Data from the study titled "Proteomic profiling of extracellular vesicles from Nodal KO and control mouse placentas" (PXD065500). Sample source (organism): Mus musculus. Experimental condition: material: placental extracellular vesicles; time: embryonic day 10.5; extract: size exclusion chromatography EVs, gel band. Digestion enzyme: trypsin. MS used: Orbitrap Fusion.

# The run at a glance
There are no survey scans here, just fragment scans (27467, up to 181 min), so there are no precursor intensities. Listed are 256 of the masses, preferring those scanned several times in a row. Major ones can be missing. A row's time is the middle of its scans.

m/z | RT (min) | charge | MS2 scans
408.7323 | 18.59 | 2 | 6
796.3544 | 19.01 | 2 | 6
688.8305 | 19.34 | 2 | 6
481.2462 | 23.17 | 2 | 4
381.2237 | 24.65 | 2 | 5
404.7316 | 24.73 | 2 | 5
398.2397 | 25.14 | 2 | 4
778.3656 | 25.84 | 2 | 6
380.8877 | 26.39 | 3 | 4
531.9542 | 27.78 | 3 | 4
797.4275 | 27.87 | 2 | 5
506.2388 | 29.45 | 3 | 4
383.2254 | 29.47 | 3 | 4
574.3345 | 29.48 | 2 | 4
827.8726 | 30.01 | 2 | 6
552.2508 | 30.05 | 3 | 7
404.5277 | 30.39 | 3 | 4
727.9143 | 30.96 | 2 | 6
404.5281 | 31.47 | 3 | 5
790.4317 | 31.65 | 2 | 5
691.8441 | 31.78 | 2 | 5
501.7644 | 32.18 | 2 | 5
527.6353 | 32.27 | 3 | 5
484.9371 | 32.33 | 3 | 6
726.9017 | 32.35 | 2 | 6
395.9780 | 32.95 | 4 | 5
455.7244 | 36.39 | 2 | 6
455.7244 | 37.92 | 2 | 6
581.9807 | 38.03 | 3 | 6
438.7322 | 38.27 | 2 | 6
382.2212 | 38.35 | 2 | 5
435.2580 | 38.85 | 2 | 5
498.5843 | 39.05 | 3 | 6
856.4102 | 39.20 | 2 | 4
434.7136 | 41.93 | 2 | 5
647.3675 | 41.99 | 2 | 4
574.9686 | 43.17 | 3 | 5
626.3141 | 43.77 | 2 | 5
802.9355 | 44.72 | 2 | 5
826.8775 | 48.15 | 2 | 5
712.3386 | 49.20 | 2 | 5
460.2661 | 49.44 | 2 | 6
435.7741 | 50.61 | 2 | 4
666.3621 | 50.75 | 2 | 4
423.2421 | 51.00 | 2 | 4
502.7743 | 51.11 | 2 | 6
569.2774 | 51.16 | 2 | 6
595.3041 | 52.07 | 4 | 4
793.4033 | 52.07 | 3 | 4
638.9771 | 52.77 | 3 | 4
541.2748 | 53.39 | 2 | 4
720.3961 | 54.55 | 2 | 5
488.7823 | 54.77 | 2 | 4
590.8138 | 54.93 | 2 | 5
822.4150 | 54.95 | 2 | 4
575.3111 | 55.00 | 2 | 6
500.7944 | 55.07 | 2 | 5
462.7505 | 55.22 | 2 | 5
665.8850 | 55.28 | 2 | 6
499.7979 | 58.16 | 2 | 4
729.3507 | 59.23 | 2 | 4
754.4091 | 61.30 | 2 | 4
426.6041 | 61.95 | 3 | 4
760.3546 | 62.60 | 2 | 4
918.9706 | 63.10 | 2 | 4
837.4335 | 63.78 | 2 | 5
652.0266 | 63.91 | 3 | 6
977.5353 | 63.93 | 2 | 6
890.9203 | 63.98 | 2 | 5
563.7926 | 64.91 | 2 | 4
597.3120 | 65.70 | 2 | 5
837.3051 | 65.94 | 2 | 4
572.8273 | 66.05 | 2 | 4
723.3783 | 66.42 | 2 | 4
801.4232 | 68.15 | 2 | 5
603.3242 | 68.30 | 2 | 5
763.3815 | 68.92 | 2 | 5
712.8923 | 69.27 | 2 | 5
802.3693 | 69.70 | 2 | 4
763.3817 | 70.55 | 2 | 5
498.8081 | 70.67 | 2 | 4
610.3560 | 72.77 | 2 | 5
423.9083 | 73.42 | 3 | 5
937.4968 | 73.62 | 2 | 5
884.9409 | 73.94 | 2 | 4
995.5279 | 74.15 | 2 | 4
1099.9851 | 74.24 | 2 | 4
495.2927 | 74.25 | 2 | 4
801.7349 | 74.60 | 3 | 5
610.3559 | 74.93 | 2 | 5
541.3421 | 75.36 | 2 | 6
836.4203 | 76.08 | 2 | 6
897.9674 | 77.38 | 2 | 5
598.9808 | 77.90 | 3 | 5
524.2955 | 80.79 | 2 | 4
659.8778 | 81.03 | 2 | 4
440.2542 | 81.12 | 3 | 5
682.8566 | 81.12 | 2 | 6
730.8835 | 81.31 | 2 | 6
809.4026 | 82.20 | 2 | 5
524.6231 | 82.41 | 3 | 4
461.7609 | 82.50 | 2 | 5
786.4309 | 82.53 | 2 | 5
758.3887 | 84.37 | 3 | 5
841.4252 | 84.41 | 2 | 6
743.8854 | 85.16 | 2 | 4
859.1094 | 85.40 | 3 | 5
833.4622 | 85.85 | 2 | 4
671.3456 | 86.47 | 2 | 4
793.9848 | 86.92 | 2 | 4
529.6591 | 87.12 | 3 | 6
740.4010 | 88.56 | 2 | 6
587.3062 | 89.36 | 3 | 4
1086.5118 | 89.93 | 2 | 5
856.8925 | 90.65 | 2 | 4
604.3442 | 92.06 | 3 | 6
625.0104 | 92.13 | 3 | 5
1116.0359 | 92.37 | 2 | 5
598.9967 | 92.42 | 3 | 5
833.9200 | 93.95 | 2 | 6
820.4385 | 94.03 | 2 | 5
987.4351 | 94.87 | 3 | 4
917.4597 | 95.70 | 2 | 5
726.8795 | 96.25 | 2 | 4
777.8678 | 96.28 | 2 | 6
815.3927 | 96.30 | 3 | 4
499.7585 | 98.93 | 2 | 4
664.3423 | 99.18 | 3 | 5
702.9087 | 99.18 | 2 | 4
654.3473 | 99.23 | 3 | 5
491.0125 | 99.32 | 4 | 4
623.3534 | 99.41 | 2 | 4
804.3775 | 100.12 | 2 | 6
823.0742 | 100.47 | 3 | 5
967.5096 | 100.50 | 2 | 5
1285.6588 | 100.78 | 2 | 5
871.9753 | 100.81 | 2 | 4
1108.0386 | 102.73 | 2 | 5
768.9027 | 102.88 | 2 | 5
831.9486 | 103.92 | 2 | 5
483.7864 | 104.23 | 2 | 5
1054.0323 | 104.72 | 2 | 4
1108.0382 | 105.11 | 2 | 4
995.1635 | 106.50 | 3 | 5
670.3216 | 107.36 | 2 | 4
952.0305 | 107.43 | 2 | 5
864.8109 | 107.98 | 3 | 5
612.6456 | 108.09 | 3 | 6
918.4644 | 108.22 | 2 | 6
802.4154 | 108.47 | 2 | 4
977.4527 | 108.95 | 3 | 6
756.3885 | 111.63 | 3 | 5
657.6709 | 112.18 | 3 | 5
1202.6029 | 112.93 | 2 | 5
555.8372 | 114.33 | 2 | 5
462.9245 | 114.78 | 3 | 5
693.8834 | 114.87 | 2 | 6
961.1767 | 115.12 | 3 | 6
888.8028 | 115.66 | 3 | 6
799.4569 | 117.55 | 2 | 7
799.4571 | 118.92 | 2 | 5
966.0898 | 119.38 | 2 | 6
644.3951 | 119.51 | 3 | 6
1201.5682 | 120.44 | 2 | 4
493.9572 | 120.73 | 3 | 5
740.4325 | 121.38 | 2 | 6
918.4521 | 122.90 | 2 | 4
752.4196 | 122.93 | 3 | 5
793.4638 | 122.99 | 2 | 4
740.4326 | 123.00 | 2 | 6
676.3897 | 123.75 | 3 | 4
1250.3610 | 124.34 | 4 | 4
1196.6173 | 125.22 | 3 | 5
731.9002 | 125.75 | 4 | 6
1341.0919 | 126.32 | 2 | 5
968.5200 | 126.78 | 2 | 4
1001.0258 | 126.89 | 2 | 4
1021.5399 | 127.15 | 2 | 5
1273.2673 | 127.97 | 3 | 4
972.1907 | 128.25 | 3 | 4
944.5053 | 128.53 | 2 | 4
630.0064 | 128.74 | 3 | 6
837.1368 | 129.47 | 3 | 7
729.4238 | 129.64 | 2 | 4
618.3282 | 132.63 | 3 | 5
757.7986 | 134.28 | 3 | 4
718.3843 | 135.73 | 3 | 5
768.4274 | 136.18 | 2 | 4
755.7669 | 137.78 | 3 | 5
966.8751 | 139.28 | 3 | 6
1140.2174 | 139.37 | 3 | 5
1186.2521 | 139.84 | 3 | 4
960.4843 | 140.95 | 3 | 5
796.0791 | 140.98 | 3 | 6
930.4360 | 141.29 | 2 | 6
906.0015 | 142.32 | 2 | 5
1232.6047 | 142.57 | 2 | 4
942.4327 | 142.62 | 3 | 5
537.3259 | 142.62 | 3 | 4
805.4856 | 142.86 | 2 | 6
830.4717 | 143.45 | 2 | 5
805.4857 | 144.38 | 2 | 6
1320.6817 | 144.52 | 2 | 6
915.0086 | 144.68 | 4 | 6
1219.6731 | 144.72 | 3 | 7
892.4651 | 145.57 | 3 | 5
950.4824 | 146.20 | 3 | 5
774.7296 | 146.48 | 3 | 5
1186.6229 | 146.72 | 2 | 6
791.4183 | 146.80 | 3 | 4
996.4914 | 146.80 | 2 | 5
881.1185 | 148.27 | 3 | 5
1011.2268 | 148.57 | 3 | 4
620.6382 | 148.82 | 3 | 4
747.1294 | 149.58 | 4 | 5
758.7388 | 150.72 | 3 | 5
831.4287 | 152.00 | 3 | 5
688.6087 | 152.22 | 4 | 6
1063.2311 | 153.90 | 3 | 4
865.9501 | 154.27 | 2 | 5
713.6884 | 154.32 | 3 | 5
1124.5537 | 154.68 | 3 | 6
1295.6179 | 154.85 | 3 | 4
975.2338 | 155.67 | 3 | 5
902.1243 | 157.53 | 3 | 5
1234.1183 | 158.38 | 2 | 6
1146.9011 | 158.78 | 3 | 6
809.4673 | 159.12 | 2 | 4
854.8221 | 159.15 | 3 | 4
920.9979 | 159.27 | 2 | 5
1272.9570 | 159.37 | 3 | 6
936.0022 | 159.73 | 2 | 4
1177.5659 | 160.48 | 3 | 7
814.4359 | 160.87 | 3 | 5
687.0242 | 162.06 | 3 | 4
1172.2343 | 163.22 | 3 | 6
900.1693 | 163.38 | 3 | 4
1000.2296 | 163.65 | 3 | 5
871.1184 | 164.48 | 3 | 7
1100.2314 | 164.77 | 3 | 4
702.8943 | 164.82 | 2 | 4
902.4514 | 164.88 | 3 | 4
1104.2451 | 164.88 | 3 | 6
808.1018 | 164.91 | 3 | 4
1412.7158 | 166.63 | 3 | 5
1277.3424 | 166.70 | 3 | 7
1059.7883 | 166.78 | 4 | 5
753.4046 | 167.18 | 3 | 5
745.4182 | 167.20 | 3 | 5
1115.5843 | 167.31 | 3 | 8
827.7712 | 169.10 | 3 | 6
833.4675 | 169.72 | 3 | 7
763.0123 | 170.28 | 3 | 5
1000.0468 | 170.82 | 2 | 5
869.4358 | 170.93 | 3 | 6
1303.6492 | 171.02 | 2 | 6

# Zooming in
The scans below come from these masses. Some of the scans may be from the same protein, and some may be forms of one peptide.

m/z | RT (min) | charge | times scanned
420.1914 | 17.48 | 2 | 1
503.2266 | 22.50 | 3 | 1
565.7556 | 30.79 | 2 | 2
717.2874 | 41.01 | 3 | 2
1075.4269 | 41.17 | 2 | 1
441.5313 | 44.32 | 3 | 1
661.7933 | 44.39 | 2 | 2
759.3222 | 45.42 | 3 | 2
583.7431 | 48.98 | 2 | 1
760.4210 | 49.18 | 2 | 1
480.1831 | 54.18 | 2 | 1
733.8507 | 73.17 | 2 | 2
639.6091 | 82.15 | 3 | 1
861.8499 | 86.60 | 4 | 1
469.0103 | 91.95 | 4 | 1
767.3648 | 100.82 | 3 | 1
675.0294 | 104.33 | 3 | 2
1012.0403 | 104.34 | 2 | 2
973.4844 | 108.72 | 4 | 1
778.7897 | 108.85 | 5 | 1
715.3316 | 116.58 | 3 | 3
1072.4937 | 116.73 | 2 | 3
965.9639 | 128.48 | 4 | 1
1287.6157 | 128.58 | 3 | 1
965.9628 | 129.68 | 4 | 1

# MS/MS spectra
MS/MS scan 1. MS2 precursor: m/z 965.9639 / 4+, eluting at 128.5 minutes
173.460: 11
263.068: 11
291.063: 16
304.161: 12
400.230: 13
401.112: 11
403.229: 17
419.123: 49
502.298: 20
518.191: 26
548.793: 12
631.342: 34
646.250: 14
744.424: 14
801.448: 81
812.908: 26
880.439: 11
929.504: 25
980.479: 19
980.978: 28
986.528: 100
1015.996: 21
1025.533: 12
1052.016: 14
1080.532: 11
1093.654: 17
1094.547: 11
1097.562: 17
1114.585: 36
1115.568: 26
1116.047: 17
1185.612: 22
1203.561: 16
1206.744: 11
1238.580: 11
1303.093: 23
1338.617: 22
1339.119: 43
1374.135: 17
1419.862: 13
Fragment annotation: 304.161 [y2 +ER] | 403.229 [y3 +V] | 502.298 [y4 +V] | 631.342 [y5 +E] | 744.424 [y6 +L] | 801.448 [y7 +G] | 929.504 [y8 +Q] | 986.528 [y9 +G] | 1114.585 [y10 +Q] | 1185.612 [y11 +A] | 291.063 [b2 +C[+58.0055]E] | 419.123 [b3 +Q] | 518.191 [b4 +V] | 646.250 [b5 +Q] | 1238.580 [b20^2+] | 1303.093 [b21^2+ +E] | 1338.617 [b22^2+ +A] | 1374.135 [b23^2+ +A] | 1097.562 [y10-NH3] | 548.793 [y10-H2O^2+] | 401.112 [b3-H2O] | 263.068 [a2] | 1339.119 [b22^2+ isotope]
ID: C[+58.0055]EQVQPGYFRPFLDHLTWEAEAAQGQGLEVVER (90%)

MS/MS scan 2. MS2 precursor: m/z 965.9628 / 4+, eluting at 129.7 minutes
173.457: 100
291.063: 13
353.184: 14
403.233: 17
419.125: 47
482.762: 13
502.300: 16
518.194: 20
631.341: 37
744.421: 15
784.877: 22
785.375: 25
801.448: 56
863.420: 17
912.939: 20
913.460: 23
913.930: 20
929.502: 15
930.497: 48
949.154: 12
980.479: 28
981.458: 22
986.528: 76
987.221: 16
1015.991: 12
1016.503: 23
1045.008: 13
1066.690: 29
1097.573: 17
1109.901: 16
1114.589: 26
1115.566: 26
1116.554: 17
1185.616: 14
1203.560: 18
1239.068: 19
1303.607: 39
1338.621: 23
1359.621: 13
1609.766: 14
Same precursor as scan 1. The peaks in common include scan 1's y4, y5, y6, y7, y8, y9, y10 and y11.
Fragment annotation: 403.233 [y3 +VER] | 502.300 [y4 +V] | 631.341 [y5 +E] | 744.421 [y6 +L] | 801.448 [y7 +G] | 929.502 [y8 +Q] | 986.528 [y9 +G] | 1114.589 [y10 +Q] | 1185.616 [y11 +A] | 291.063 [b2 +C[+58.0055]E] | 419.125 [b3 +Q] | 518.194 [b4 +V] | 1338.621 [b22^2+] | 1097.573 [y10-NH3] | 784.877 [y15-NH3^2+] | 785.375 [y15-NH3^2+ isotope]
ID: C[+58.0055]EQVQPGYFRPFLDHLTWEAEAAQGQGLEVVER (90%)

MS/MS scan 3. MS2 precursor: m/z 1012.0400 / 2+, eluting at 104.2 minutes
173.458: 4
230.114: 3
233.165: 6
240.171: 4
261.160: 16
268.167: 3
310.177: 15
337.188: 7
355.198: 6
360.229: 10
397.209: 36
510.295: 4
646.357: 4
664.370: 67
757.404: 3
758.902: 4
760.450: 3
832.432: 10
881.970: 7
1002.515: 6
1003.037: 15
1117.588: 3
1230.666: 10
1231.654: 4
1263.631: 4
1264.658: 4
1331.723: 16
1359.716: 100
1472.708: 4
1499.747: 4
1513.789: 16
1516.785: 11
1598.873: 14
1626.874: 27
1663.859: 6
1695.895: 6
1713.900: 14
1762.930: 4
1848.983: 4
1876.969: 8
Fragment annotation: 310.177 [y2 +YK] | 397.209 [y3 +S] | 510.295 [y4 +I] | 664.370 [y6 +PG] | 1263.631 [y11] | 1516.785 [y13 +PR] | 758.902 [y13^2+] | 1663.859 [y14 +F] | 832.432 [y14^2+] | 1762.930 [y15 +V] | 881.970 [y15^2+] | 261.160 [b2 +FL] | 360.229 [b3 +V] | 760.450 [b6 +FPR] | 1117.588 [b9 +PVC[+58.0055]] | 1230.666 [b10 +L] | 1359.716 [b11 +E] | 1513.789 [b13 +PG] | 757.404 [b13^2+] | 1626.874 [b14 +I] | 1713.900 [b15 +S] | 1876.969 [b16 +Y] | 646.357 [y6-H2O] | 1499.747 [y13-NH3] | 1695.895 [b15-H2O] | 233.165 [a2] | 1331.723 [a11] | 1598.873 [a14] | 1848.983 [a16] | 1003.037 [precursor-H2O^2+] | 268.167 [int(PGI)] | 355.198 [int(PGIS)] | 1231.654 [b10 isotope]
ID: FLVFPRPVC[+58.0055]LEPGISYK (90%)

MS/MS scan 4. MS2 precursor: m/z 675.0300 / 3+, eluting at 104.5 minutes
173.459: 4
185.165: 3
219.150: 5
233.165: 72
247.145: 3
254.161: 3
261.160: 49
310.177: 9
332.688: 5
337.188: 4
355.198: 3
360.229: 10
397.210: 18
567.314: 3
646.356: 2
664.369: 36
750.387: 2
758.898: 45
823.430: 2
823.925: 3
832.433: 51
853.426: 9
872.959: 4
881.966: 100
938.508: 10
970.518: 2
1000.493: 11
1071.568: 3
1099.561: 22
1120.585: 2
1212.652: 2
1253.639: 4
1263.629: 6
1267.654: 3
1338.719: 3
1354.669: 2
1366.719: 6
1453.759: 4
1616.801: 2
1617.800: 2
Same neutral mass as scan 3, in a different charge state and at about the same time. The peaks in common include scan 3's b3, y2, y3, y6, y11, y13^2+, y14^2+ and y15^2+.
Fragment annotation: 310.177 [y2 +YK] | 397.210 [y3 +S] | 567.314 [y5 +GI] | 664.369 [y6 +P] | 332.688 [y6^2+] | 1263.629 [y11] | 758.898 [y13^2+ +PR] | 832.433 [y14^2+ +F] | 881.966 [y15^2+ +V] | 938.508 [y16^2+ +L] | 261.160 [b2 +FL] | 360.229 [b3 +V] | 646.356 [y6-H2O] | 750.387 [y13-NH3^2+] | 823.430 [y14-H2O^2+] | 823.925 [y14-NH3^2+] | 872.959 [y15-H2O^2+] | 233.165 [a2] | 219.150 [int(VF-CO)] | 247.145 [int(VF)] | 254.161 [int(PR)] | 355.198 [int(PGIS)]
ID: FLVFPRPVC[+58.0055]LEPGISYK (90%)

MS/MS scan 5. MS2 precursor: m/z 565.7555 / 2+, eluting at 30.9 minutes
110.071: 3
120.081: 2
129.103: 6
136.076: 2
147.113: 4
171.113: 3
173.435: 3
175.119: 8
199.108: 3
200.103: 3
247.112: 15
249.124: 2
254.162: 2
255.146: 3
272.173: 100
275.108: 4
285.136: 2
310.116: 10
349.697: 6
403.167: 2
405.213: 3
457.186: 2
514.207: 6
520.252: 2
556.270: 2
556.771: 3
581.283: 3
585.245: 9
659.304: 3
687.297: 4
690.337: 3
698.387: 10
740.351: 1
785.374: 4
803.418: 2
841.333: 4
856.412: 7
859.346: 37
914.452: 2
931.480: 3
Fragment annotation: 175.119 [y1 +R] | 272.173 [y2 +P] | 581.283 [y5 +HGD] | 785.374 [y7 +GF] | 856.412 [y8 +A] | 275.108 [b2 +C[+58.0055]I] | 403.167 [b4 +AG] | 687.297 [b6 +FH] | 859.346 [b8 +GD] | 254.162 [y2-H2O] | 255.146 [y2-NH3] | 841.333 [b8-H2O] | 247.112 [a2] | 659.304 [a6] | 285.136 [int(FH)] | 310.116 [int(HGD)] | 457.186 [int(FHGD)] | 110.071 [imm. H] | 120.081 [imm. F]
ID: C[+58.0055]IAGFHGDPR (90%)

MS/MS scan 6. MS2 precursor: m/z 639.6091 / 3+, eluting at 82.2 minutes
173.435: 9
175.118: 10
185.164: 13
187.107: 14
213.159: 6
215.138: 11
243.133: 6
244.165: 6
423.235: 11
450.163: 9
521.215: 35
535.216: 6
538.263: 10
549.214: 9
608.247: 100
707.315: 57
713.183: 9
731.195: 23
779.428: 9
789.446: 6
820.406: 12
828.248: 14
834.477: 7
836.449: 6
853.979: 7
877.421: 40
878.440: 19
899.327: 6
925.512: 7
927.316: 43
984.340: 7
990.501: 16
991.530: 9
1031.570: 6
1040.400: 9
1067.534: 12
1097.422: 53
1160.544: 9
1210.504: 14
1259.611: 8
Fragment annotation: 175.118 [y1 +R] | 521.215 [y4 +GQC[+58.0055]] | 608.247 [y5 +S] | 707.315 [y6 +V] | 820.406 [y7 +L] | 877.421 [y8 +G] | 990.501 [y9 +L] | 731.195 [b6] | 828.248 [b7 +P] | 927.316 [b8 +V] | 1040.400 [b9 +L] | 1097.422 [b10 +G] | 549.214 [b10^2+] | 1210.504 [b11 +L] | 713.183 [b6-H2O] | 899.327 [a8] | 185.164 [int(VL-CO)] | 187.107 [int(VS)] | 213.159 [int(VL)]
ID: C[+58.0055]DSHDDPVLGLVSGQC[+58.0055]R (90%)

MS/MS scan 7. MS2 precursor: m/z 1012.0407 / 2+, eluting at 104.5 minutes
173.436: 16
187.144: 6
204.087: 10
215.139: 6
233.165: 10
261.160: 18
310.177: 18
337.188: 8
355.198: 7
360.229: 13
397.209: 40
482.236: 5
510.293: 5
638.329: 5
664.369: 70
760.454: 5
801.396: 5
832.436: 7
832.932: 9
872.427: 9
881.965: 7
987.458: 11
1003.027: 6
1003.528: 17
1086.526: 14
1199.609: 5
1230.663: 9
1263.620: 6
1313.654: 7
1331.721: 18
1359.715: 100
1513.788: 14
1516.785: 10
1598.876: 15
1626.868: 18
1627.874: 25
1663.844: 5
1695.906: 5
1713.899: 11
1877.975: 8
The same neutral mass as scan 4, at another charge and at about the same time. Shared peaks include that scan's b2, b3, y2, y3, y6, y11, y14^2+ and y15^2+.
Fragment annotation: 310.177 [y2 +YK] | 397.209 [y3 +S] | 510.293 [y4 +I] | 664.369 [y6 +PG] | 1263.620 [y11] | 1516.785 [y13 +PR] | 1663.844 [y14 +F] | 832.436 [y14^2+] | 881.965 [y15^2+ +V] | 261.160 [b2 +FL] | 360.229 [b3 +V] | 760.454 [b6 +FPR] | 1230.663 [b10] | 1359.715 [b11 +E] | 1513.788 [b13 +PG] | 1626.868 [b14 +I] | 1713.899 [b15 +S] | 1695.906 [b15-H2O] | 233.165 [a2] | 1331.721 [a11] | 1598.876 [a14] | 1003.027 [precursor-H2O^2+] | 1003.528 [precursor-NH3^2+] | 355.198 [int(PGIS)] | 832.932 [y14^2+ isotope] | 1627.874 [b14 isotope]
ID: FLVFPRPVC[+58.0055]LEPGISYK (90%)
Probably mixed in: FTEGFQNIVDAYGVGSYR [z=2] - 482.236 [y4] | 638.329 [y6] | 801.396 [y7] | 872.427 [y8] | 987.458 [y9] | 1086.526 [y10] | 1199.609 [y11] | 1313.654 [y12]

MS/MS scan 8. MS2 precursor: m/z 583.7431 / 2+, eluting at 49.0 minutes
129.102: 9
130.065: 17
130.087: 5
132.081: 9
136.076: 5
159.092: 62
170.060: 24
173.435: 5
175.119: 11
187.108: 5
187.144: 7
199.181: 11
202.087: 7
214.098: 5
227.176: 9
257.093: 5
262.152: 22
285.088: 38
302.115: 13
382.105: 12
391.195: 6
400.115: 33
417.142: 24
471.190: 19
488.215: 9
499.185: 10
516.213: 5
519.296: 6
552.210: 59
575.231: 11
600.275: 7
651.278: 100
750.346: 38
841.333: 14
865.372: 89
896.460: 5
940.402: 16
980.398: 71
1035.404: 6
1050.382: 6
Fragment annotation: 175.119 [y1 +R] | 262.152 [y2 +S] | 391.195 [y3 +E] | 552.210 [y4 +C[+58.0055]] | 651.278 [y5 +V] | 750.346 [y6 +V] | 865.372 [y7 +D] | 980.398 [y8 +D] | 302.115 [b2 +WD] | 417.142 [b3 +D] | 516.213 [b4 +V] | 488.215 [a4] | 575.231 [precursor-NH3^2+] | 159.092 [imm. W]
ID: WDDVVC[+58.0055]ESR (90%)

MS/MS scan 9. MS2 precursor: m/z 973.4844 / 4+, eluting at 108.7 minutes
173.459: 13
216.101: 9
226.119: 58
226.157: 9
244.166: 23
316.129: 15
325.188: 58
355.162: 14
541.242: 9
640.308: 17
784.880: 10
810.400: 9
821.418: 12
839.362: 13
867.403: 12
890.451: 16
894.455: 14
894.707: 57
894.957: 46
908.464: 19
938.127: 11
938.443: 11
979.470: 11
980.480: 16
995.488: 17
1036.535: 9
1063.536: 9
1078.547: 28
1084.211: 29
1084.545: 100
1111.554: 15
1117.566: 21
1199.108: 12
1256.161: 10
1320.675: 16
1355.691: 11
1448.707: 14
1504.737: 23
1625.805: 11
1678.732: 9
Fragment annotation: 244.166 [y2 +PK] | 908.464 [y8] | 995.488 [y9 +S] | 1199.108 [y22^2+] | 1355.691 [y25^2+ +AEL] | 1448.707 [y26^2+ +W] | 1625.805 [y29^2+ +PEQ] | 1084.211 [y29^3+] | 894.455 [y32^4+ +PQV] | 316.129 [b2 +WE] | 541.242 [b4 +PQ] | 640.308 [b5 +V] | 226.157 [y2-H2O] | 890.451 [y17-NH3^2+] | 325.188 [int(PQV)] | 355.162 [int(EPQ)] | 894.707 [y32^4+ isotope] | 894.957 [y32^4+ 2nd isotope] | 1084.545 [y29^3+ isotope]
ID: WEPQVPEQWAELELMVQRPGPVSAHSPC[+58.0055]GHVLPK at M+1 (90%)

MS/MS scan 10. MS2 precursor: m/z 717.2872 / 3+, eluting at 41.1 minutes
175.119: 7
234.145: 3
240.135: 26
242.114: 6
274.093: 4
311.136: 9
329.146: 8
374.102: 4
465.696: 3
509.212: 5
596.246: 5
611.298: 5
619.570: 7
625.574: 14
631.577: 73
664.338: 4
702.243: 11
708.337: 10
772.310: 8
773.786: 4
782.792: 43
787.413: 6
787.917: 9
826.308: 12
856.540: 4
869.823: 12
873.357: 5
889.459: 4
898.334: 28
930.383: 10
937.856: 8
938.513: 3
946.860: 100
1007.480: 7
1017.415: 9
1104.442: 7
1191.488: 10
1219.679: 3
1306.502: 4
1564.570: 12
Fragment annotation: 175.119 [y1 +R] | 611.298 [y4 +FC[+58.0055]K] | 772.310 [y5 +C[+58.0055]] | 873.357 [y6 +T] | 930.383 [y7 +G] | 465.696 [y7^2+] | 1017.415 [y8 +S] | 509.212 [y8^2+] | 1104.442 [y9 +S] | 1191.488 [y10 +S] | 596.246 [y10^2+] | 1306.502 [y11 +D] | 1564.570 [y13 +PC[+58.0055]] | 782.792 [y13^2+] | 826.308 [y14^2+ +S] | 869.823 [y15^2+ +S] | 898.334 [y16^2+ +G] | 946.860 [y17^2+ +P] | 631.577 [y17^3+] | 773.786 [y13-H2O^2+] | 937.856 [y17-H2O^2+] | 240.135 [b3-H2O] | 242.114 [int(PGS)] | 329.146 [int(PGSS)] | 374.102 [int(PC[+58.0055]D)]
ID: GTVPGSSPC[+58.0055]DSSSGTC[+58.0055]FC[+58.0055]KR (90%)

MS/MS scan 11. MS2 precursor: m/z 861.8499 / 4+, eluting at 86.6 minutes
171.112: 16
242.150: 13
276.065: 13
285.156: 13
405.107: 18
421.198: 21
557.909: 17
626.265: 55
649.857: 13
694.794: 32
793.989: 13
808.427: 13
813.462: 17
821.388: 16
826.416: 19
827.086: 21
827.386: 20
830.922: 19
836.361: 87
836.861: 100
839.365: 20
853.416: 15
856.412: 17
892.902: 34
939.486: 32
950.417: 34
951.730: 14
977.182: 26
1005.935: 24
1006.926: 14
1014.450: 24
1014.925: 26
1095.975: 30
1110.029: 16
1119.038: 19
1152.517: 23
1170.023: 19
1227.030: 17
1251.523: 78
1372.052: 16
Fragment annotation: 839.365 [y7] | 1251.523 [y11] | 626.265 [y11^2+] | 694.794 [y12^2+ +H] | 836.361 [y14^2+ +PW] | 557.909 [y14^3+] | 892.902 [y15^2+ +L] | 950.417 [y16^2+ +D] | 1014.450 [y17^2+ +Q] | 1095.975 [y18^2+ +Y] | 1227.030 [y20^2+ +DF] | 171.112 [b2 +GL] | 285.156 [b3 +N] | 1005.935 [y17-NH3^2+] | 276.065 [int(NC[+58.0055])] | 405.107 [int(NC[+58.0055]E)] | 421.198 [int(PWH)] | 836.861 [y14^2+ isotope]
ID: GLNC[+58.0055]EQC[+58.0055]QDFYQDLPWHPAEDGHTHAC[+58.0055]R (90%)

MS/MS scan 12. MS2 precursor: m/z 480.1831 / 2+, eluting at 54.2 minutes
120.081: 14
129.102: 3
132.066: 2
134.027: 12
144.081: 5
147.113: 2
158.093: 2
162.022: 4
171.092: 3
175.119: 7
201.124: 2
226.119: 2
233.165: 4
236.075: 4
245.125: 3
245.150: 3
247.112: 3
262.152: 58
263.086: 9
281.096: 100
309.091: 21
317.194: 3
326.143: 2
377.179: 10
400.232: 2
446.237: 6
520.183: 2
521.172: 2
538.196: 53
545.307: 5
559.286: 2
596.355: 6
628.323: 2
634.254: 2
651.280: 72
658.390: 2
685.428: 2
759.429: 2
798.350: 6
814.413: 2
Fragment annotation: 175.119 [y1 +R] | 262.152 [y2 +S] | 377.179 [y3 +D] | 538.196 [y4 +C[+58.0055]] | 651.280 [y5 +I] | 326.143 [y5^2+] | 798.350 [y6 +F] | 309.091 [b2 +C[+58.0055]F] | 158.093 [y1-NH3] | 245.125 [y2-NH3] | 520.183 [y4-H2O] | 521.172 [y4-NH3] | 634.254 [y5-NH3] | 134.027 [a1] | 281.096 [a2] | 120.081 [imm. F]
ID: C[+58.0055]FIC[+58.0055]DSR (45%); or C[+58.0055]FLC[+58.0055]DSR (45%)
Probably mixed in: APQVSTPTLVEAAR [z=3] - 317.194 [y3] | 446.237 [y4] | 545.307 [y5] | 658.390 [y6] | 759.429 [y7]

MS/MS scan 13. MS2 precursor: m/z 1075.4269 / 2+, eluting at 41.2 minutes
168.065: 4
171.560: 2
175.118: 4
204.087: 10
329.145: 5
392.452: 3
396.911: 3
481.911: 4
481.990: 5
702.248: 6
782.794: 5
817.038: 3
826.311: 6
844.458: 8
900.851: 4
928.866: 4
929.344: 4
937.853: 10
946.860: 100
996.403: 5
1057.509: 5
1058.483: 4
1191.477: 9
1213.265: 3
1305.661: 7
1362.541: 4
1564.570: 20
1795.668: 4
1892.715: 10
Same neutral mass as scan 10, at another charge and at about the same time. The peaks in common include that scan's y1, y10, y13, y13^2+, y14^2+ and y17^2+.
Fragment annotation: 175.118 [y1 +R] | 1191.477 [y10] | 1564.570 [y13 +PC[+58.0055]D] | 782.794 [y13^2+] | 826.311 [y14^2+ +S] | 1795.668 [y16 +GS] | 1892.715 [y17 +P] | 946.860 [y17^2+] | 996.403 [y18^2+ +V] | 937.853 [y17-H2O^2+] | 329.145 [int(PGSS)]
ID: GTVPGSSPC[+58.0055]DSSSGTC[+58.0055]FC[+58.0055]KR (90%)

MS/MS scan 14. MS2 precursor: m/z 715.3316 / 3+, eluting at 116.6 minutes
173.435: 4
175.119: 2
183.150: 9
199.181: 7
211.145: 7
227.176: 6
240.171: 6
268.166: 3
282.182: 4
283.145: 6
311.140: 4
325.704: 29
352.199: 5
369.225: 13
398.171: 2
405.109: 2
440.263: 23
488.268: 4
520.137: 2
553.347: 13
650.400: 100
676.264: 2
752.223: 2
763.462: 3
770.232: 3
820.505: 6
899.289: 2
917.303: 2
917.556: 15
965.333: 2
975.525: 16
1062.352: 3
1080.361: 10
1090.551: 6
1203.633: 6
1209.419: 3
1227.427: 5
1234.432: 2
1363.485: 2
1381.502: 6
Fragment annotation: 175.119 [y1 +R] | 369.225 [y3 +PP] | 440.263 [y4 +A] | 553.347 [y5 +L] | 650.400 [y6 +P] | 325.704 [y6^2+] | 820.505 [y8 +GI] | 917.556 [y9 +P] | 311.140 [b2 +YF] | 398.171 [b3 +S] | 676.264 [b5 +YD] | 965.333 [b8 +C[+58.0055]GA] | 1080.361 [b9 +D] | 1227.427 [b10 +F] | 1381.502 [b12 +PG] | 352.199 [y3-NH3] | 1062.352 [b9-H2O] | 1209.419 [b10-H2O] | 1363.485 [b12-H2O] | 283.145 [a2] | 183.150 [int(IP-CO)] | 211.145 [int(IP)] | 268.166 [int(PGI)] | 282.182 [int(PLA)] | 405.109 [int(DC[+58.0055]GA)]
ID: YFSYDC[+58.0055]GADFPGIPLAPPR (90%)

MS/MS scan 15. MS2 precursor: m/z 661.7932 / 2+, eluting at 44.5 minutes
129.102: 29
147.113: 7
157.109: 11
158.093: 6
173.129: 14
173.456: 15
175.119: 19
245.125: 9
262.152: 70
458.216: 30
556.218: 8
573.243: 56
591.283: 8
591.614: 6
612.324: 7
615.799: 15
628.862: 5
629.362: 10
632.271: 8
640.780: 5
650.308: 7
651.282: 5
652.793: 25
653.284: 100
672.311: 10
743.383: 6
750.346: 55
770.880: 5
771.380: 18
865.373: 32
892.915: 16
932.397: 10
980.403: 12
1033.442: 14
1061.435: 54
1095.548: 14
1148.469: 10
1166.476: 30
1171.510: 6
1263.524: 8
Against scan 8, the neutral mass is about 156.10 Da heavier. The peaks in common include scan 8's y1, y2, y5, y6, y7 and y8. Moved by the same mass: scan 8's b2 to 458.216 (b3 here), b3 to 573.243 (b4 here), b4 to 672.311 (b5 here).
Fragment annotation: 175.119 [y1 +R] | 262.152 [y2 +S] | 651.282 [y5 +VC[+58.0055]E] | 750.346 [y6 +V] | 865.373 [y7 +D] | 980.403 [y8 +D] | 1166.476 [y9 +W] | 458.216 [b3 +RWD] | 573.243 [b4 +D] | 672.311 [b5 +V] | 771.380 [b6 +V] | 932.397 [b7 +C[+58.0055]] | 1061.435 [b8 +E] | 1148.469 [b9 +S] | 157.109 [y1-H2O] | 158.093 [y1-NH3] | 245.125 [y2-NH3] | 556.218 [b4-NH3] | 743.383 [a6] | 1033.442 [a8] | 652.793 [precursor-H2O^2+] | 653.284 [precursor-NH3^2+]
ID: RWDDVVC[+58.0055]ESR (90%)

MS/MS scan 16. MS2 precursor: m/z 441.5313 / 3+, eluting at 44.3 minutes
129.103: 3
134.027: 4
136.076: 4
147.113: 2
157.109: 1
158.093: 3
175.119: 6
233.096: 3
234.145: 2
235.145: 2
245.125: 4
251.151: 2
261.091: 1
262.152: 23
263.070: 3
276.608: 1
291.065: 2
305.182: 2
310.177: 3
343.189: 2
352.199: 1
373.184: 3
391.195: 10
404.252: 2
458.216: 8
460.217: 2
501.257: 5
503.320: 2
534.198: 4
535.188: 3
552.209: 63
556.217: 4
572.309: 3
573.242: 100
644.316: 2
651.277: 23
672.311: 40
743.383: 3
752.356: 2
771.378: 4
The same neutral mass as scan 15, at another charge and at about the same time. Recurring here: that scan's b3, b4, b5, b6, y1, y2 and y5.
Fragment annotation: 175.119 [y1 +R] | 262.152 [y2 +S] | 391.195 [y3 +E] | 552.209 [y4 +C[+58.0055]] | 276.608 [y4^2+] | 651.277 [y5 +V] | 343.189 [b2 +RW] | 458.216 [b3 +D] | 573.242 [b4 +D] | 672.311 [b5 +V] | 771.378 [b6 +V] | 157.109 [y1-H2O] | 158.093 [y1-NH3] | 245.125 [y2-NH3] | 373.184 [y3-H2O] | 534.198 [y4-H2O] | 535.188 [y4-NH3] | 556.217 [b4-NH3] | 644.316 [a5] | 743.383 [a6] | 233.096 [int(VC[+58.0055]-CO)] | 261.091 [int(VC[+58.0055])] | 263.070 [int(C[+58.0055]E-CO)] | 291.065 [int(C[+58.0055]E)]
ID: RWDDVVC[+58.0055]ESR (90%)

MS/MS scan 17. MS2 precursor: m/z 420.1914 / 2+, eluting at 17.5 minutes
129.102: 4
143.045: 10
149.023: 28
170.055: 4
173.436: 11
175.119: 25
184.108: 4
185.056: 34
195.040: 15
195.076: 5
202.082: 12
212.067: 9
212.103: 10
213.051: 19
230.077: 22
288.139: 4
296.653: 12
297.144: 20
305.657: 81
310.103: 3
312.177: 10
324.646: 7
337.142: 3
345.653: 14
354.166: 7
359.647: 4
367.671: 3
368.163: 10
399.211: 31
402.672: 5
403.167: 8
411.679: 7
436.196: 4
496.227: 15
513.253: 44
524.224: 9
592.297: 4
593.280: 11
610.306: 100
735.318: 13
Fragment annotation: 175.119 [y1 +R] | 312.177 [y2 +H] | 399.211 [y3 +S] | 513.253 [y4 +N] | 610.306 [y5 +P] | 305.657 [y5^2+] | 230.077 [b2 +DN] | 496.227 [y4-NH3] | 592.297 [y5-H2O] | 593.280 [y5-NH3] | 296.653 [y5-H2O^2+] | 297.144 [y5-NH3^2+] | 354.166 [y6-NH3^2+] | 212.067 [b2-H2O] | 213.051 [b2-NH3] | 310.103 [b3-NH3] | 202.082 [a2] | 411.679 [precursor-NH3^2+] | 184.108 [int(NP-CO)] | 212.103 [int(NP)] | 436.196 [int(PNSH)]
ID: DNPNSHR (99%)

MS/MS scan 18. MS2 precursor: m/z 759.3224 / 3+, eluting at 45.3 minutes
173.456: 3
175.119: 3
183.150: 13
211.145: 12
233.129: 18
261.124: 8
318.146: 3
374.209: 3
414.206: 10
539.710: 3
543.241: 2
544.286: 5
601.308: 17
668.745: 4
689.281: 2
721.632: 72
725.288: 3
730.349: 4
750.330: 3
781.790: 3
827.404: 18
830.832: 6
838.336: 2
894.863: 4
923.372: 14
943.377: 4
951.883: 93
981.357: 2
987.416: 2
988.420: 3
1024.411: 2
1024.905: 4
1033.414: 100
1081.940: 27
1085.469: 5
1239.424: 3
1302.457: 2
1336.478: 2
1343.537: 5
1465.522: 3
Fragment annotation: 175.119 [y1 +R] | 544.286 [y5] | 601.308 [y6 +G] | 730.349 [y7 +E] | 827.404 [y8 +P] | 414.206 [y8^2+] | 988.420 [y9 +C[+58.0055]] | 1085.469 [y10 +P] | 543.241 [y10^2+] | 1343.537 [y12 +PC[+58.0055]] | 750.330 [y13^2+ +R] | 830.832 [y14^2+ +C[+58.0055]] | 894.863 [y15^2+ +Q] | 923.372 [y16^2+ +G] | 951.883 [y17^2+ +G] | 1033.414 [y18^2+ +Y] | 689.281 [y18^3+] | 1081.940 [y19^2+ +P] | 721.632 [y19^3+] | 211.145 [b2 +LP] | 374.209 [b3 +Y] | 725.288 [b12^2+] | 838.336 [b14^2+ +PE] | 943.377 [y17-NH3^2+] | 1024.411 [y18-H2O^2+] | 1024.905 [y18-NH3^2+] | 183.150 [a2] | 233.129 [int(PY-CO)] | 261.124 [int(PY)] | 318.146 [int(PYG)]
ID: LPYGGQC[+58.0055]RPC[+58.0055]PC[+58.0055]PEGPGSQR (90%)

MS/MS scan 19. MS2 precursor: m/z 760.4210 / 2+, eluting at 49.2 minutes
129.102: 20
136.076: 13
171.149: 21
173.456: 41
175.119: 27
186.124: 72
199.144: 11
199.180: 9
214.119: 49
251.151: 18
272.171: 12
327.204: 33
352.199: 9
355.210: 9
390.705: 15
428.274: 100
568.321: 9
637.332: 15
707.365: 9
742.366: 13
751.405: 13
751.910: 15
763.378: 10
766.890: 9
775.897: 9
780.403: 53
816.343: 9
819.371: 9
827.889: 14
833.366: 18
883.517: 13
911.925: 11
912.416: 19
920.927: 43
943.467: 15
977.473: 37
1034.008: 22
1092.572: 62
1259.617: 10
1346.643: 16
Fragment annotation: 175.119 [y1 +R] | 428.274 [y3 +PR] | 883.517 [y7] | 251.151 [b2 +LH] | 352.199 [b3 +T] | 637.332 [b6 +LGD] | 1092.572 [b10] | 751.910 [precursor-NH3^2+]
ID: LHTLGDNLLDPRR (90%)
Probably mixed in: NVIIWGNHSSTQYPDVNHAK [z=3] - 214.119 [b2] | 327.204 [b3] | 355.210 [y3] | 568.321 [y5] | 780.403 [y7] | 943.467 [y8] | 1259.617 [y11] | 1346.643 [y12]

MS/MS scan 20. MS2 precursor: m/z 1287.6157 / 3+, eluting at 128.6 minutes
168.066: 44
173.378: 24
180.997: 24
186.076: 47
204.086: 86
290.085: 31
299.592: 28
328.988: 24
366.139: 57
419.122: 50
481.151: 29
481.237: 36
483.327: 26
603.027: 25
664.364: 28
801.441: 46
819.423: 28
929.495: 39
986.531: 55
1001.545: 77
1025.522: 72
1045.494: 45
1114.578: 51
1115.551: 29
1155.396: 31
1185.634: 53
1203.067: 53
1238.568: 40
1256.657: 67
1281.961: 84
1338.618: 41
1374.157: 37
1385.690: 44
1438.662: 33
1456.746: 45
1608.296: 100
Same neutral mass as scan 1, in a different charge state and at about the same time. Shared peaks include scan 1's b20^2+, b22^2+, b23^2+, y7, y8, y9, y10 and y11.
Fragment annotation: 801.441 [y7] | 929.495 [y8 +Q] | 986.531 [y9 +G] | 1114.578 [y10 +Q] | 1185.634 [y11 +A] | 1256.657 [y12 +A] | 1385.690 [y13 +E] | 1456.746 [y14 +A] | 1608.296 [y28^2+] | 419.122 [b3 +C[+58.0055]EQ] | 1045.494 [b17^2+] | 1203.067 [b19^2+ +WE] | 1238.568 [b20^2+ +A] | 1338.618 [b22^2+ +EA] | 1374.157 [b23^2+ +A] | 1281.961 [precursor-NH3^3+]
ID: C[+58.0055]EQVQPGYFRPFLDHLTWEAEAAQGQGLEVVER (90%)

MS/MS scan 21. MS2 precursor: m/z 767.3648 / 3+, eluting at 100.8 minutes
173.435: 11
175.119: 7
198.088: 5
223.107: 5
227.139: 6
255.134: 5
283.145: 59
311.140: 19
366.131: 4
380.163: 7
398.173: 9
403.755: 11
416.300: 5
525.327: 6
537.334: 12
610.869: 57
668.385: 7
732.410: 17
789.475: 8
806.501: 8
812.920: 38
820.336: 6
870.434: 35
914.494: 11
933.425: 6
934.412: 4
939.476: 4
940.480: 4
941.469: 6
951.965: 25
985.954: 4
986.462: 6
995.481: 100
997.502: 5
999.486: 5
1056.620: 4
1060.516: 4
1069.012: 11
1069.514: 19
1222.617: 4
Relative to scan 14, this peptide measures about 156.10 Da heavier. Recurring here: scan 14's b2, b3 and y1. Shifted by that mass, divided by the ion's charge: scan 14's y3 to 525.327 (y4 here), y6 to 806.501 (y7 here), y6^2+ to 403.755 (y7^2+ here).
Fragment annotation: 175.119 [y1 +R] | 525.327 [y4 +PPR] | 806.501 [y7 +PLA] | 403.755 [y7^2+] | 537.334 [y10^2+ +PGI] | 610.869 [y11^2+ +F] | 668.385 [y12^2+ +D] | 732.410 [y14^2+ +GA] | 812.920 [y15^2+ +C[+58.0055]] | 870.434 [y16^2+ +D] | 951.965 [y17^2+ +Y] | 995.481 [y18^2+ +S] | 1069.012 [y19^2+ +F] | 311.140 [b2 +YF] | 398.173 [b3 +S] | 789.475 [y7-NH3] | 380.163 [b3-H2O] | 283.145 [a2] | 366.131 [int(SYD)] | 1069.514 [y19^2+ isotope]
ID: YFSYDC[+58.0055]GADFPGIPLAPPRR (90%)

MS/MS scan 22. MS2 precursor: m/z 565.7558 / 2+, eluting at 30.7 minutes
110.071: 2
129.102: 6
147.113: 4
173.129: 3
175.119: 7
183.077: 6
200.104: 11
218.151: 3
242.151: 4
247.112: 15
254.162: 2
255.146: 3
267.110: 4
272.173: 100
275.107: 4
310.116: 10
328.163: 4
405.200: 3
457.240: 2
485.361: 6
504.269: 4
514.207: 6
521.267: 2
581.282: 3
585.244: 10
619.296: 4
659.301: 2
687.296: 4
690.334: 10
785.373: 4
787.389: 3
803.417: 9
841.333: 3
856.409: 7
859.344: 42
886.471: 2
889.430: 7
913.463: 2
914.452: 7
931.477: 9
Same precursor as scan 5 and at about the same time. Shared peaks include scan 5's b2, b6, b8, y1, y2, y5, y7 and y8.
Fragment annotation: 175.119 [y1 +R] | 272.173 [y2 +P] | 581.282 [y5 +HGD] | 785.373 [y7 +GF] | 856.409 [y8 +A] | 275.107 [b2 +C[+58.0055]I] | 687.296 [b6] | 859.344 [b8 +GD] | 254.162 [y2-H2O] | 255.146 [y2-NH3] | 841.333 [b8-H2O] | 247.112 [a2] | 659.301 [a6] | 242.151 [int(IAG)] | 310.116 [int(HGD)] | 110.071 [imm. H]
ID: C[+58.0055]IAGFHGDPR (90%)

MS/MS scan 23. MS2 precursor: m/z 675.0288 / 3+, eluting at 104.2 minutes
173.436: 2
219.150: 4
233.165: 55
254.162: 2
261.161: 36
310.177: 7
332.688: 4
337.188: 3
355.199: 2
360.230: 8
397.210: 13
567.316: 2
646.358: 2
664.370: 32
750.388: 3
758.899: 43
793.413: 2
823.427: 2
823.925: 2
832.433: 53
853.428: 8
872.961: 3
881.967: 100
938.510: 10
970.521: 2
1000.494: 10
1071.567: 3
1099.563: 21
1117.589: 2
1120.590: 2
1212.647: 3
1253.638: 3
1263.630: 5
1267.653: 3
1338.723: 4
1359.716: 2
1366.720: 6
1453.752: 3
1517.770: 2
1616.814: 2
The same neutral mass as scan 3, at another charge and at about the same time. Shared peaks include that scan's b11, y2, y3, y6, y11, y13^2+, y14^2+ and y15^2+.
Fragment annotation: 310.177 [y2 +YK] | 397.210 [y3 +S] | 567.316 [y5 +GI] | 664.370 [y6 +P] | 332.688 [y6^2+] | 793.413 [y7 +E] | 1263.630 [y11] | 758.899 [y13^2+ +PR] | 832.433 [y14^2+ +F] | 881.967 [y15^2+ +V] | 938.510 [y16^2+ +L] | 261.161 [b2 +FL] | 360.230 [b3 +V] | 1117.589 [b9] | 1359.716 [b11 +LE] | 646.358 [y6-H2O] | 750.388 [y13-NH3^2+] | 823.427 [y14-H2O^2+] | 823.925 [y14-NH3^2+] | 872.961 [y15-H2O^2+] | 233.165 [a2] | 254.162 [int(PR)] | 355.199 [int(PGIS)]
ID: FLVFPRPVC[+58.0055]LEPGISYK (90%)

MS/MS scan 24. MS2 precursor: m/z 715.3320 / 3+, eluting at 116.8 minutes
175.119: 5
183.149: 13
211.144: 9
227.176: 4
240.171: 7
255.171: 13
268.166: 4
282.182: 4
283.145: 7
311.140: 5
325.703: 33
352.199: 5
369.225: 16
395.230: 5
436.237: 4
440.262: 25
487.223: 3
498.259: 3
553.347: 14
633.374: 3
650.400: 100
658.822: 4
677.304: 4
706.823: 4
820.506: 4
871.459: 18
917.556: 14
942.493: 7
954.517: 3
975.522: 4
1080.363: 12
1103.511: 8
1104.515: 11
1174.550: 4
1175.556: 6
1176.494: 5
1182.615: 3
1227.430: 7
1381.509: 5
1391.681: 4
The same precursor as scan 14 and at about the same time. The peaks in common include that scan's y1, y3, y4, y5, y6, y6^2+, y8 and y9.
Fragment annotation: 175.119 [y1 +R] | 369.225 [y3 +PP] | 440.262 [y4 +A] | 553.347 [y5 +L] | 650.400 [y6 +P] | 325.703 [y6^2+] | 820.506 [y8 +GI] | 917.556 [y9 +P] | 311.140 [b2 +YF] | 1080.363 [b9] | 1227.430 [b10 +F] | 1381.509 [b12 +PG] | 352.199 [y3-NH3] | 633.374 [y6-NH3] | 283.145 [a2] | 183.149 [int(IP-CO)] | 211.144 [int(IP)] | 268.166 [int(PGI)] | 282.182 [int(PLA)]
ID: YFSYDC[+58.0055]GADFPGIPLAPPR (90%)

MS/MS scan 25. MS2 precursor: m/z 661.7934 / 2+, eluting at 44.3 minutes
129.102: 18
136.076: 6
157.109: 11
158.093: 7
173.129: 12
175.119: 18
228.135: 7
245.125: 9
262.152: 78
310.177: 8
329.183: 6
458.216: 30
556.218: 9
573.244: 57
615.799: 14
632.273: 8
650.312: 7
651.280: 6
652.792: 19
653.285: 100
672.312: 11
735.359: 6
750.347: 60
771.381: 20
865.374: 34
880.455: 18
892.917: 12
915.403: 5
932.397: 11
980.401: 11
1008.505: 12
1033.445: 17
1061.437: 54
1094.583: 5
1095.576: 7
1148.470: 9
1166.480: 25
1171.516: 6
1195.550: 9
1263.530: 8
Same neutral mass as scan 16, at another charge and at about the same time. Recurring here: that scan's b3, b4, b5, b6, y1, y2 and y5.
Fragment annotation: 175.119 [y1 +R] | 262.152 [y2 +S] | 651.280 [y5 +VC[+58.0055]E] | 750.347 [y6 +V] | 865.374 [y7 +D] | 980.401 [y8 +D] | 1166.480 [y9 +W] | 458.216 [b3 +RWD] | 573.244 [b4 +D] | 672.312 [b5 +V] | 771.381 [b6 +V] | 932.397 [b7 +C[+58.0055]] | 1061.437 [b8 +E] | 1148.470 [b9 +S] | 157.109 [y1-H2O] | 158.093 [y1-NH3] | 245.125 [y2-NH3] | 556.218 [b4-NH3] | 1033.445 [a8] | 652.792 [precursor-H2O^2+] | 653.285 [precursor-NH3^2+]
ID: RWDDVVC[+58.0055]ESR (90%)

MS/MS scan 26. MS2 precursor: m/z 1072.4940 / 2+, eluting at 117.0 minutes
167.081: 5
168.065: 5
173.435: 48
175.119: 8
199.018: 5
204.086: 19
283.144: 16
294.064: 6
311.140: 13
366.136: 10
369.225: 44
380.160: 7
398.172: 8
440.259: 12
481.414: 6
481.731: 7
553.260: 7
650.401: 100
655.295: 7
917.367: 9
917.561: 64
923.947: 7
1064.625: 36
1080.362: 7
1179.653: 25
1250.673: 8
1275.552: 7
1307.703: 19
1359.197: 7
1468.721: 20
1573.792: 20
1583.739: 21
Same neutral mass as scan 14, at another charge and at about the same time. Shared peaks include that scan's b2, b3, b9, y1, y3, y4, y6 and y9.
Fragment annotation: 175.119 [y1 +R] | 369.225 [y3 +PP] | 440.259 [y4 +A] | 650.401 [y6 +PL] | 917.561 [y9 +PGI] | 1064.625 [y10 +F] | 1179.653 [y11 +D] | 1250.673 [y12 +A] | 1307.703 [y13 +G] | 1468.721 [y14 +C[+58.0055]] | 1583.739 [y15 +D] | 311.140 [b2 +YF] | 398.172 [b3 +S] | 1080.362 [b9] | 380.160 [b3-H2O] | 283.144 [a2]
ID: YFSYDC[+58.0055]GADFPGIPLAPPR (90%)

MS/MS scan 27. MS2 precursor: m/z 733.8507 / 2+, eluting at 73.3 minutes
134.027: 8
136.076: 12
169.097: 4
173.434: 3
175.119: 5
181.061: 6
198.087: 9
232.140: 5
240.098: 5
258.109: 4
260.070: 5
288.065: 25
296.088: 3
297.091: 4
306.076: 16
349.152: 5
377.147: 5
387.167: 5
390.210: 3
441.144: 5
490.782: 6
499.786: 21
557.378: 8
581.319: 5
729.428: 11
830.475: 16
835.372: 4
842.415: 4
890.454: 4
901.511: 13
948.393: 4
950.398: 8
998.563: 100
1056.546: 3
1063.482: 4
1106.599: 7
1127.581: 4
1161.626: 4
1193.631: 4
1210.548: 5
Fragment annotation: 175.119 [y1 +R] | 232.140 [y2 +G] | 557.378 [y5 +LLV] | 729.428 [y7 +GD] | 830.475 [y8 +T] | 901.511 [y9 +A] | 998.563 [y10 +P] | 499.786 [y10^2+] | 1161.626 [y11 +Y] | 581.319 [y11^2+] | 306.076 [b3 +GSC[+58.0055]] | 490.782 [y10-H2O^2+] | 288.065 [b3-H2O] | 169.097 [int(PA)] | 136.076 [imm. Y]
ID: GSC[+58.0055]YPATGDLLVGR (90%)

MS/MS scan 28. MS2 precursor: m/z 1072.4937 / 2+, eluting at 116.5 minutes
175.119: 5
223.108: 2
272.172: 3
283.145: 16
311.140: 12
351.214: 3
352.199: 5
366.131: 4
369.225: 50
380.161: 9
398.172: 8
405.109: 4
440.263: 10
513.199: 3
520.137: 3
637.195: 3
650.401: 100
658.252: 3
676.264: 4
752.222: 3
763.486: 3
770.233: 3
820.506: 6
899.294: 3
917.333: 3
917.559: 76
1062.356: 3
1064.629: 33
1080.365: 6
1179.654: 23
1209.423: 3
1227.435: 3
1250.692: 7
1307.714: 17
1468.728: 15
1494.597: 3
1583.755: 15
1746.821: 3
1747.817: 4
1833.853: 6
The same neutral mass as scan 14, in a different charge state and at about the same time. Shared peaks include that scan's b9, b10, y1, y3, y4, y6, y8 and y9.
Fragment annotation: 175.119 [y1 +R] | 272.172 [y2 +P] | 369.225 [y3 +P] | 440.263 [y4 +A] | 650.401 [y6 +PL] | 763.486 [y7 +I] | 820.506 [y8 +G] | 917.559 [y9 +P] | 1064.629 [y10 +F] | 1179.654 [y11 +D] | 1250.692 [y12 +A] | 1307.714 [y13 +G] | 1468.728 [y14 +C[+58.0055]] | 1583.755 [y15 +D] | 1746.821 [y16 +Y] | 1833.853 [y17 +S] | 311.140 [b2 +YF] | 398.172 [b3 +S] | 676.264 [b5 +YD] | 1080.365 [b9] | 1227.435 [b10 +F] | 1494.597 [b13 +PGI] | 351.214 [y3-H2O] | 352.199 [y3-NH3] | 380.161 [b3-H2O] | 658.252 [b5-H2O] | 1062.356 [b9-H2O] | 1209.423 [b10-H2O] | 283.145 [a2] | 366.131 [int(SYD)] | 405.109 [int(DC[+58.0055]GA)] | 513.199 [int(FSYD)] | 1747.817 [y16 isotope]
ID: YFSYDC[+58.0055]GADFPGIPLAPPR (90%)

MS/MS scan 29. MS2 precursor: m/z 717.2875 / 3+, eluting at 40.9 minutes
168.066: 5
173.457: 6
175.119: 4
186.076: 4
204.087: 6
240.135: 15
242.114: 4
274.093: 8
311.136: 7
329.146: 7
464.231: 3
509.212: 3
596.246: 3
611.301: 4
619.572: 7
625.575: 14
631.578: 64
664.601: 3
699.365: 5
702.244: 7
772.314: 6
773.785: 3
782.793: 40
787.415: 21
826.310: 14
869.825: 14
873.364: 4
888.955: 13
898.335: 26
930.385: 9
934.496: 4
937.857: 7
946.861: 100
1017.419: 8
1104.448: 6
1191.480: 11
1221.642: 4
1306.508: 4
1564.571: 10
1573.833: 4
Same precursor as scan 10 and at about the same time. The peaks in common include scan 10's y11, y13, y13^2+, y14^2+, y15^2+, y16^2+, y17^2+ and y17^3+.
Fragment annotation: 175.119 [y1 +R] | 464.231 [y3 +C[+58.0055]K] | 611.301 [y4 +F] | 772.314 [y5 +C[+58.0055]] | 873.364 [y6 +T] | 930.385 [y7 +G] | 1017.419 [y8 +S] | 509.212 [y8^2+] | 1104.448 [y9 +S] | 1191.480 [y10 +S] | 596.246 [y10^2+] | 1306.508 [y11 +D] | 1564.571 [y13 +PC[+58.0055]] | 782.793 [y13^2+] | 826.310 [y14^2+ +S] | 869.825 [y15^2+ +S] | 898.335 [y16^2+ +G] | 946.861 [y17^2+ +P] | 631.578 [y17^3+] | 664.601 [y18^3+ +V] | 773.785 [y13-H2O^2+] | 937.857 [y17-H2O^2+] | 240.135 [b3-H2O] | 242.114 [int(PGS)] | 329.146 [int(PGSS)]
ID: GTVPGSSPC[+58.0055]DSSSGTC[+58.0055]FC[+58.0055]KR (90%)

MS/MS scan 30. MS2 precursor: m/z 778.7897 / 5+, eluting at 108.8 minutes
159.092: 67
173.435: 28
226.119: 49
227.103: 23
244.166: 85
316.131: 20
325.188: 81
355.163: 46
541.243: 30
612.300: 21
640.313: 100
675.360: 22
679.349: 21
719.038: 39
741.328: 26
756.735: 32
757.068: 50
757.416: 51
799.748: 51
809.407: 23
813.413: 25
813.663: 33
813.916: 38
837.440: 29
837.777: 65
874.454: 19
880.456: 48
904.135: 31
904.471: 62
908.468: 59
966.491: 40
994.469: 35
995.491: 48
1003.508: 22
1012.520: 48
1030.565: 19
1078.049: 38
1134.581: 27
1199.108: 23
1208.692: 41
Fragment annotation: 244.166 [y2 +PK] | 908.468 [y8] | 995.491 [y9 +S] | 1012.520 [y19^2+] | 675.360 [y19^3+] | 1078.049 [y20^2+ +M] | 719.038 [y20^3+] | 1134.581 [y21^2+ +L] | 756.735 [y21^3+] | 1199.108 [y22^2+ +E] | 799.748 [y22^3+] | 837.440 [y23^3+ +L] | 880.456 [y24^3+ +E] | 904.135 [y25^3+ +A] | 316.131 [b2 +WE] | 541.243 [b4 +PQ] | 640.313 [b5 +V] | 994.469 [b8 +PEQ] | 226.119 [int(PQ)] | 227.103 [int(EP)] | 325.188 [int(PQV)] | 355.163 [int(EPQ)] | 679.349 [int(PQVPEQ)] | 741.328 [int(PEQWAE)] | 159.092 [imm. W] | 757.068 [y21^3+ isotope] | 837.777 [y23^3+ isotope] | 904.471 [y25^3+ isotope]
ID: WEPQVPEQWAELELMVQRPGPVSAHSPC[+58.0055]GHVLPK (90%)

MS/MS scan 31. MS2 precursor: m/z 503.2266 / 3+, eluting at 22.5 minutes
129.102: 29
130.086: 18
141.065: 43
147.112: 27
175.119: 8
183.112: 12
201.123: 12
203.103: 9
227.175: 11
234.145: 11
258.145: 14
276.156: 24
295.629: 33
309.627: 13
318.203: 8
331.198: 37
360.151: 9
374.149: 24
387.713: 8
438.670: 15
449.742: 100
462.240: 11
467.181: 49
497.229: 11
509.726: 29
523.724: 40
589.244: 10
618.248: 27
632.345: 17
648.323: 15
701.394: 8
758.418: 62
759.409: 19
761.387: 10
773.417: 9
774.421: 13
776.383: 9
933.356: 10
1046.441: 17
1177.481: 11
Fragment annotation: 147.112 [y1 +K] | 234.145 [y2 +S] | 331.198 [y3 +P] | 462.240 [y4 +M] | 632.345 [y6 +GL] | 761.387 [y7 +E] | 618.248 [b4] | 309.627 [b4^2+] | 374.149 [b5^2+ +E] | 438.670 [b6^2+ +E] | 933.356 [b7 +G] | 467.181 [b7^2+] | 1046.441 [b8 +L] | 523.724 [b8^2+] | 1177.481 [b9 +M] | 589.244 [b9^2+] | 129.102 [y1-H2O] | 130.086 [y1-NH3] | 497.229 [precursor-H2O^3+]
ID: YRC[+58.0055]HEEGLMPSK (90%)

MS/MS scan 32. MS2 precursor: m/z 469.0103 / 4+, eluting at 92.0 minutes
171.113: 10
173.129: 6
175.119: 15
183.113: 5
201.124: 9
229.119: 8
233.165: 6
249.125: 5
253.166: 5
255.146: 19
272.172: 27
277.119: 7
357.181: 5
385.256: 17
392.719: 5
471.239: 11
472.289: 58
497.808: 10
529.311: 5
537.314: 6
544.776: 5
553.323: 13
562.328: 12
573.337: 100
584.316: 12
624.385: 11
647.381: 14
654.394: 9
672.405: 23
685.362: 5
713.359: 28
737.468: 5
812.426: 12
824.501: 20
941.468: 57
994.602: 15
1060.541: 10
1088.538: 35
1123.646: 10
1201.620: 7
Fragment annotation: 175.119 [y1 +R] | 272.172 [y2 +P] | 385.256 [y3 +L] | 472.289 [y4 +S] | 573.337 [y5 +T] | 672.405 [y6 +V] | 584.316 [b5] | 713.359 [b6 +E] | 357.181 [b6^2+] | 812.426 [b7 +V] | 941.468 [b8 +E] | 471.239 [b8^2+] | 1088.538 [b9 +F] | 544.776 [b9^2+] | 1201.620 [b10 +L] | 255.146 [y2-NH3] | 654.394 [y6-H2O] | 253.166 [b2-NH3] | 685.362 [a6] | 1060.541 [a9] | 173.129 [int(VT-CO)] | 183.113 [int(VT-H2O)] | 201.124 [int(VT)] | 229.119 [int(EV)] | 249.125 [int(EF-CO)] | 277.119 [int(EF)]
ID: LREGQEVEFLVTSLPR (99%)
Probably mixed in: LGIEGLSLHNILK [z=3] - 171.113 [b2] | 624.385 [y5] | 737.468 [y6] | 824.501 [y7] | 994.602 [y9] | 1123.646 [y10]

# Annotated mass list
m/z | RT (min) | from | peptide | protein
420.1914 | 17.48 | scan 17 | DNPNSHR | Lamb2
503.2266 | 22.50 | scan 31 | YRC[+58.0055]HEEGLMPSK | Lamb2
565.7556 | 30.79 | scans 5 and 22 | C[+58.0055]IAGFHGDPR | Lamb2
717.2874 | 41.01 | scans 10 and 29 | GTVPGSSPC[+58.0055]DSSSGTC[+58.0055]FC[+58.0055]KR | Lamb2
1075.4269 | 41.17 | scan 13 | GTVPGSSPC[+58.0055]DSSSGTC[+58.0055]FC[+58.0055]KR | Lamb2
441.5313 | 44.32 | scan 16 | RWDDVVC[+58.0055]ESR | Lamb2
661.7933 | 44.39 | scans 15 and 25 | RWDDVVC[+58.0055]ESR | Lamb2
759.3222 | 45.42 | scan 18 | LPYGGQC[+58.0055]RPC[+58.0055]PC[+58.0055]PEGPGSQR | Lamb2
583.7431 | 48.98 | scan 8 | WDDVVC[+58.0055]ESR | Lamb2
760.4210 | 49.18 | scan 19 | LHTLGDNLLDPRR | Lamb2
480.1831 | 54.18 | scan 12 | C[+58.0055]FIC[+58.0055]DSR (I or L uncertain) | Lamb2 (or a close relative)
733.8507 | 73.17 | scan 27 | GSC[+58.0055]YPATGDLLVGR | Lamb2
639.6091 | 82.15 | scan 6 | C[+58.0055]DSHDDPVLGLVSGQC[+58.0055]R | Lamb2
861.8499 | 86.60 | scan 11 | GLNC[+58.0055]EQC[+58.0055]QDFYQDLPWHPAEDGHTHAC[+58.0055]R | Lamb2
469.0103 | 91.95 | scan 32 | LREGQEVEFLVTSLPR | Lamb2
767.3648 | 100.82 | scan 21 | YFSYDC[+58.0055]GADFPGIPLAPPRR | Lamb2
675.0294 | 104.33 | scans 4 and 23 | FLVFPRPVC[+58.0055]LEPGISYK | Lamb2
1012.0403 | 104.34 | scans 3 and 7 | FLVFPRPVC[+58.0055]LEPGISYK | Lamb2
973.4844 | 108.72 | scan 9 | WEPQVPEQWAELELMVQRPGPVSAHSPC[+58.0055]GHVLPK at M+1 | Lamb2
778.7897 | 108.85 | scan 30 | WEPQVPEQWAELELMVQRPGPVSAHSPC[+58.0055]GHVLPK | Lamb2
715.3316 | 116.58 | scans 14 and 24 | YFSYDC[+58.0055]GADFPGIPLAPPR | Lamb2
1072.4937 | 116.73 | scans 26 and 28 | YFSYDC[+58.0055]GADFPGIPLAPPR | Lamb2
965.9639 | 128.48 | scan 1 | C[+58.0055]EQVQPGYFRPFLDHLTWEAEAAQGQGLEVVER | Lamb2
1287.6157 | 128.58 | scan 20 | C[+58.0055]EQVQPGYFRPFLDHLTWEAEAAQGQGLEVVER | Lamb2
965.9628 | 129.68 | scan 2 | C[+58.0055]EQVQPGYFRPFLDHLTWEAEAAQGQGLEVVER | Lamb2

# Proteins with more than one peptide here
- Scans 1, 2, 3, 4, 5, 6, 7, 8, 9, 10, 11, 12, 13, 14, 15, 16, 17, 18, 19, 20, 21, 22, 23, 24, 25, 26, 27, 28, 29, 30, 31 and 32: 18 peptides of Laminin subunit beta-2 (Lamb2, Q61292). These scans cover residues 48-61, 91-97, 104-110, 180-208, 255-267, 321-348, 426-442, 479-498, 555-587, 605-620, 630-663, 677-693, 748-759 and 909-938 of its 1799 residues. 1 of the peptides could also come from a close relative.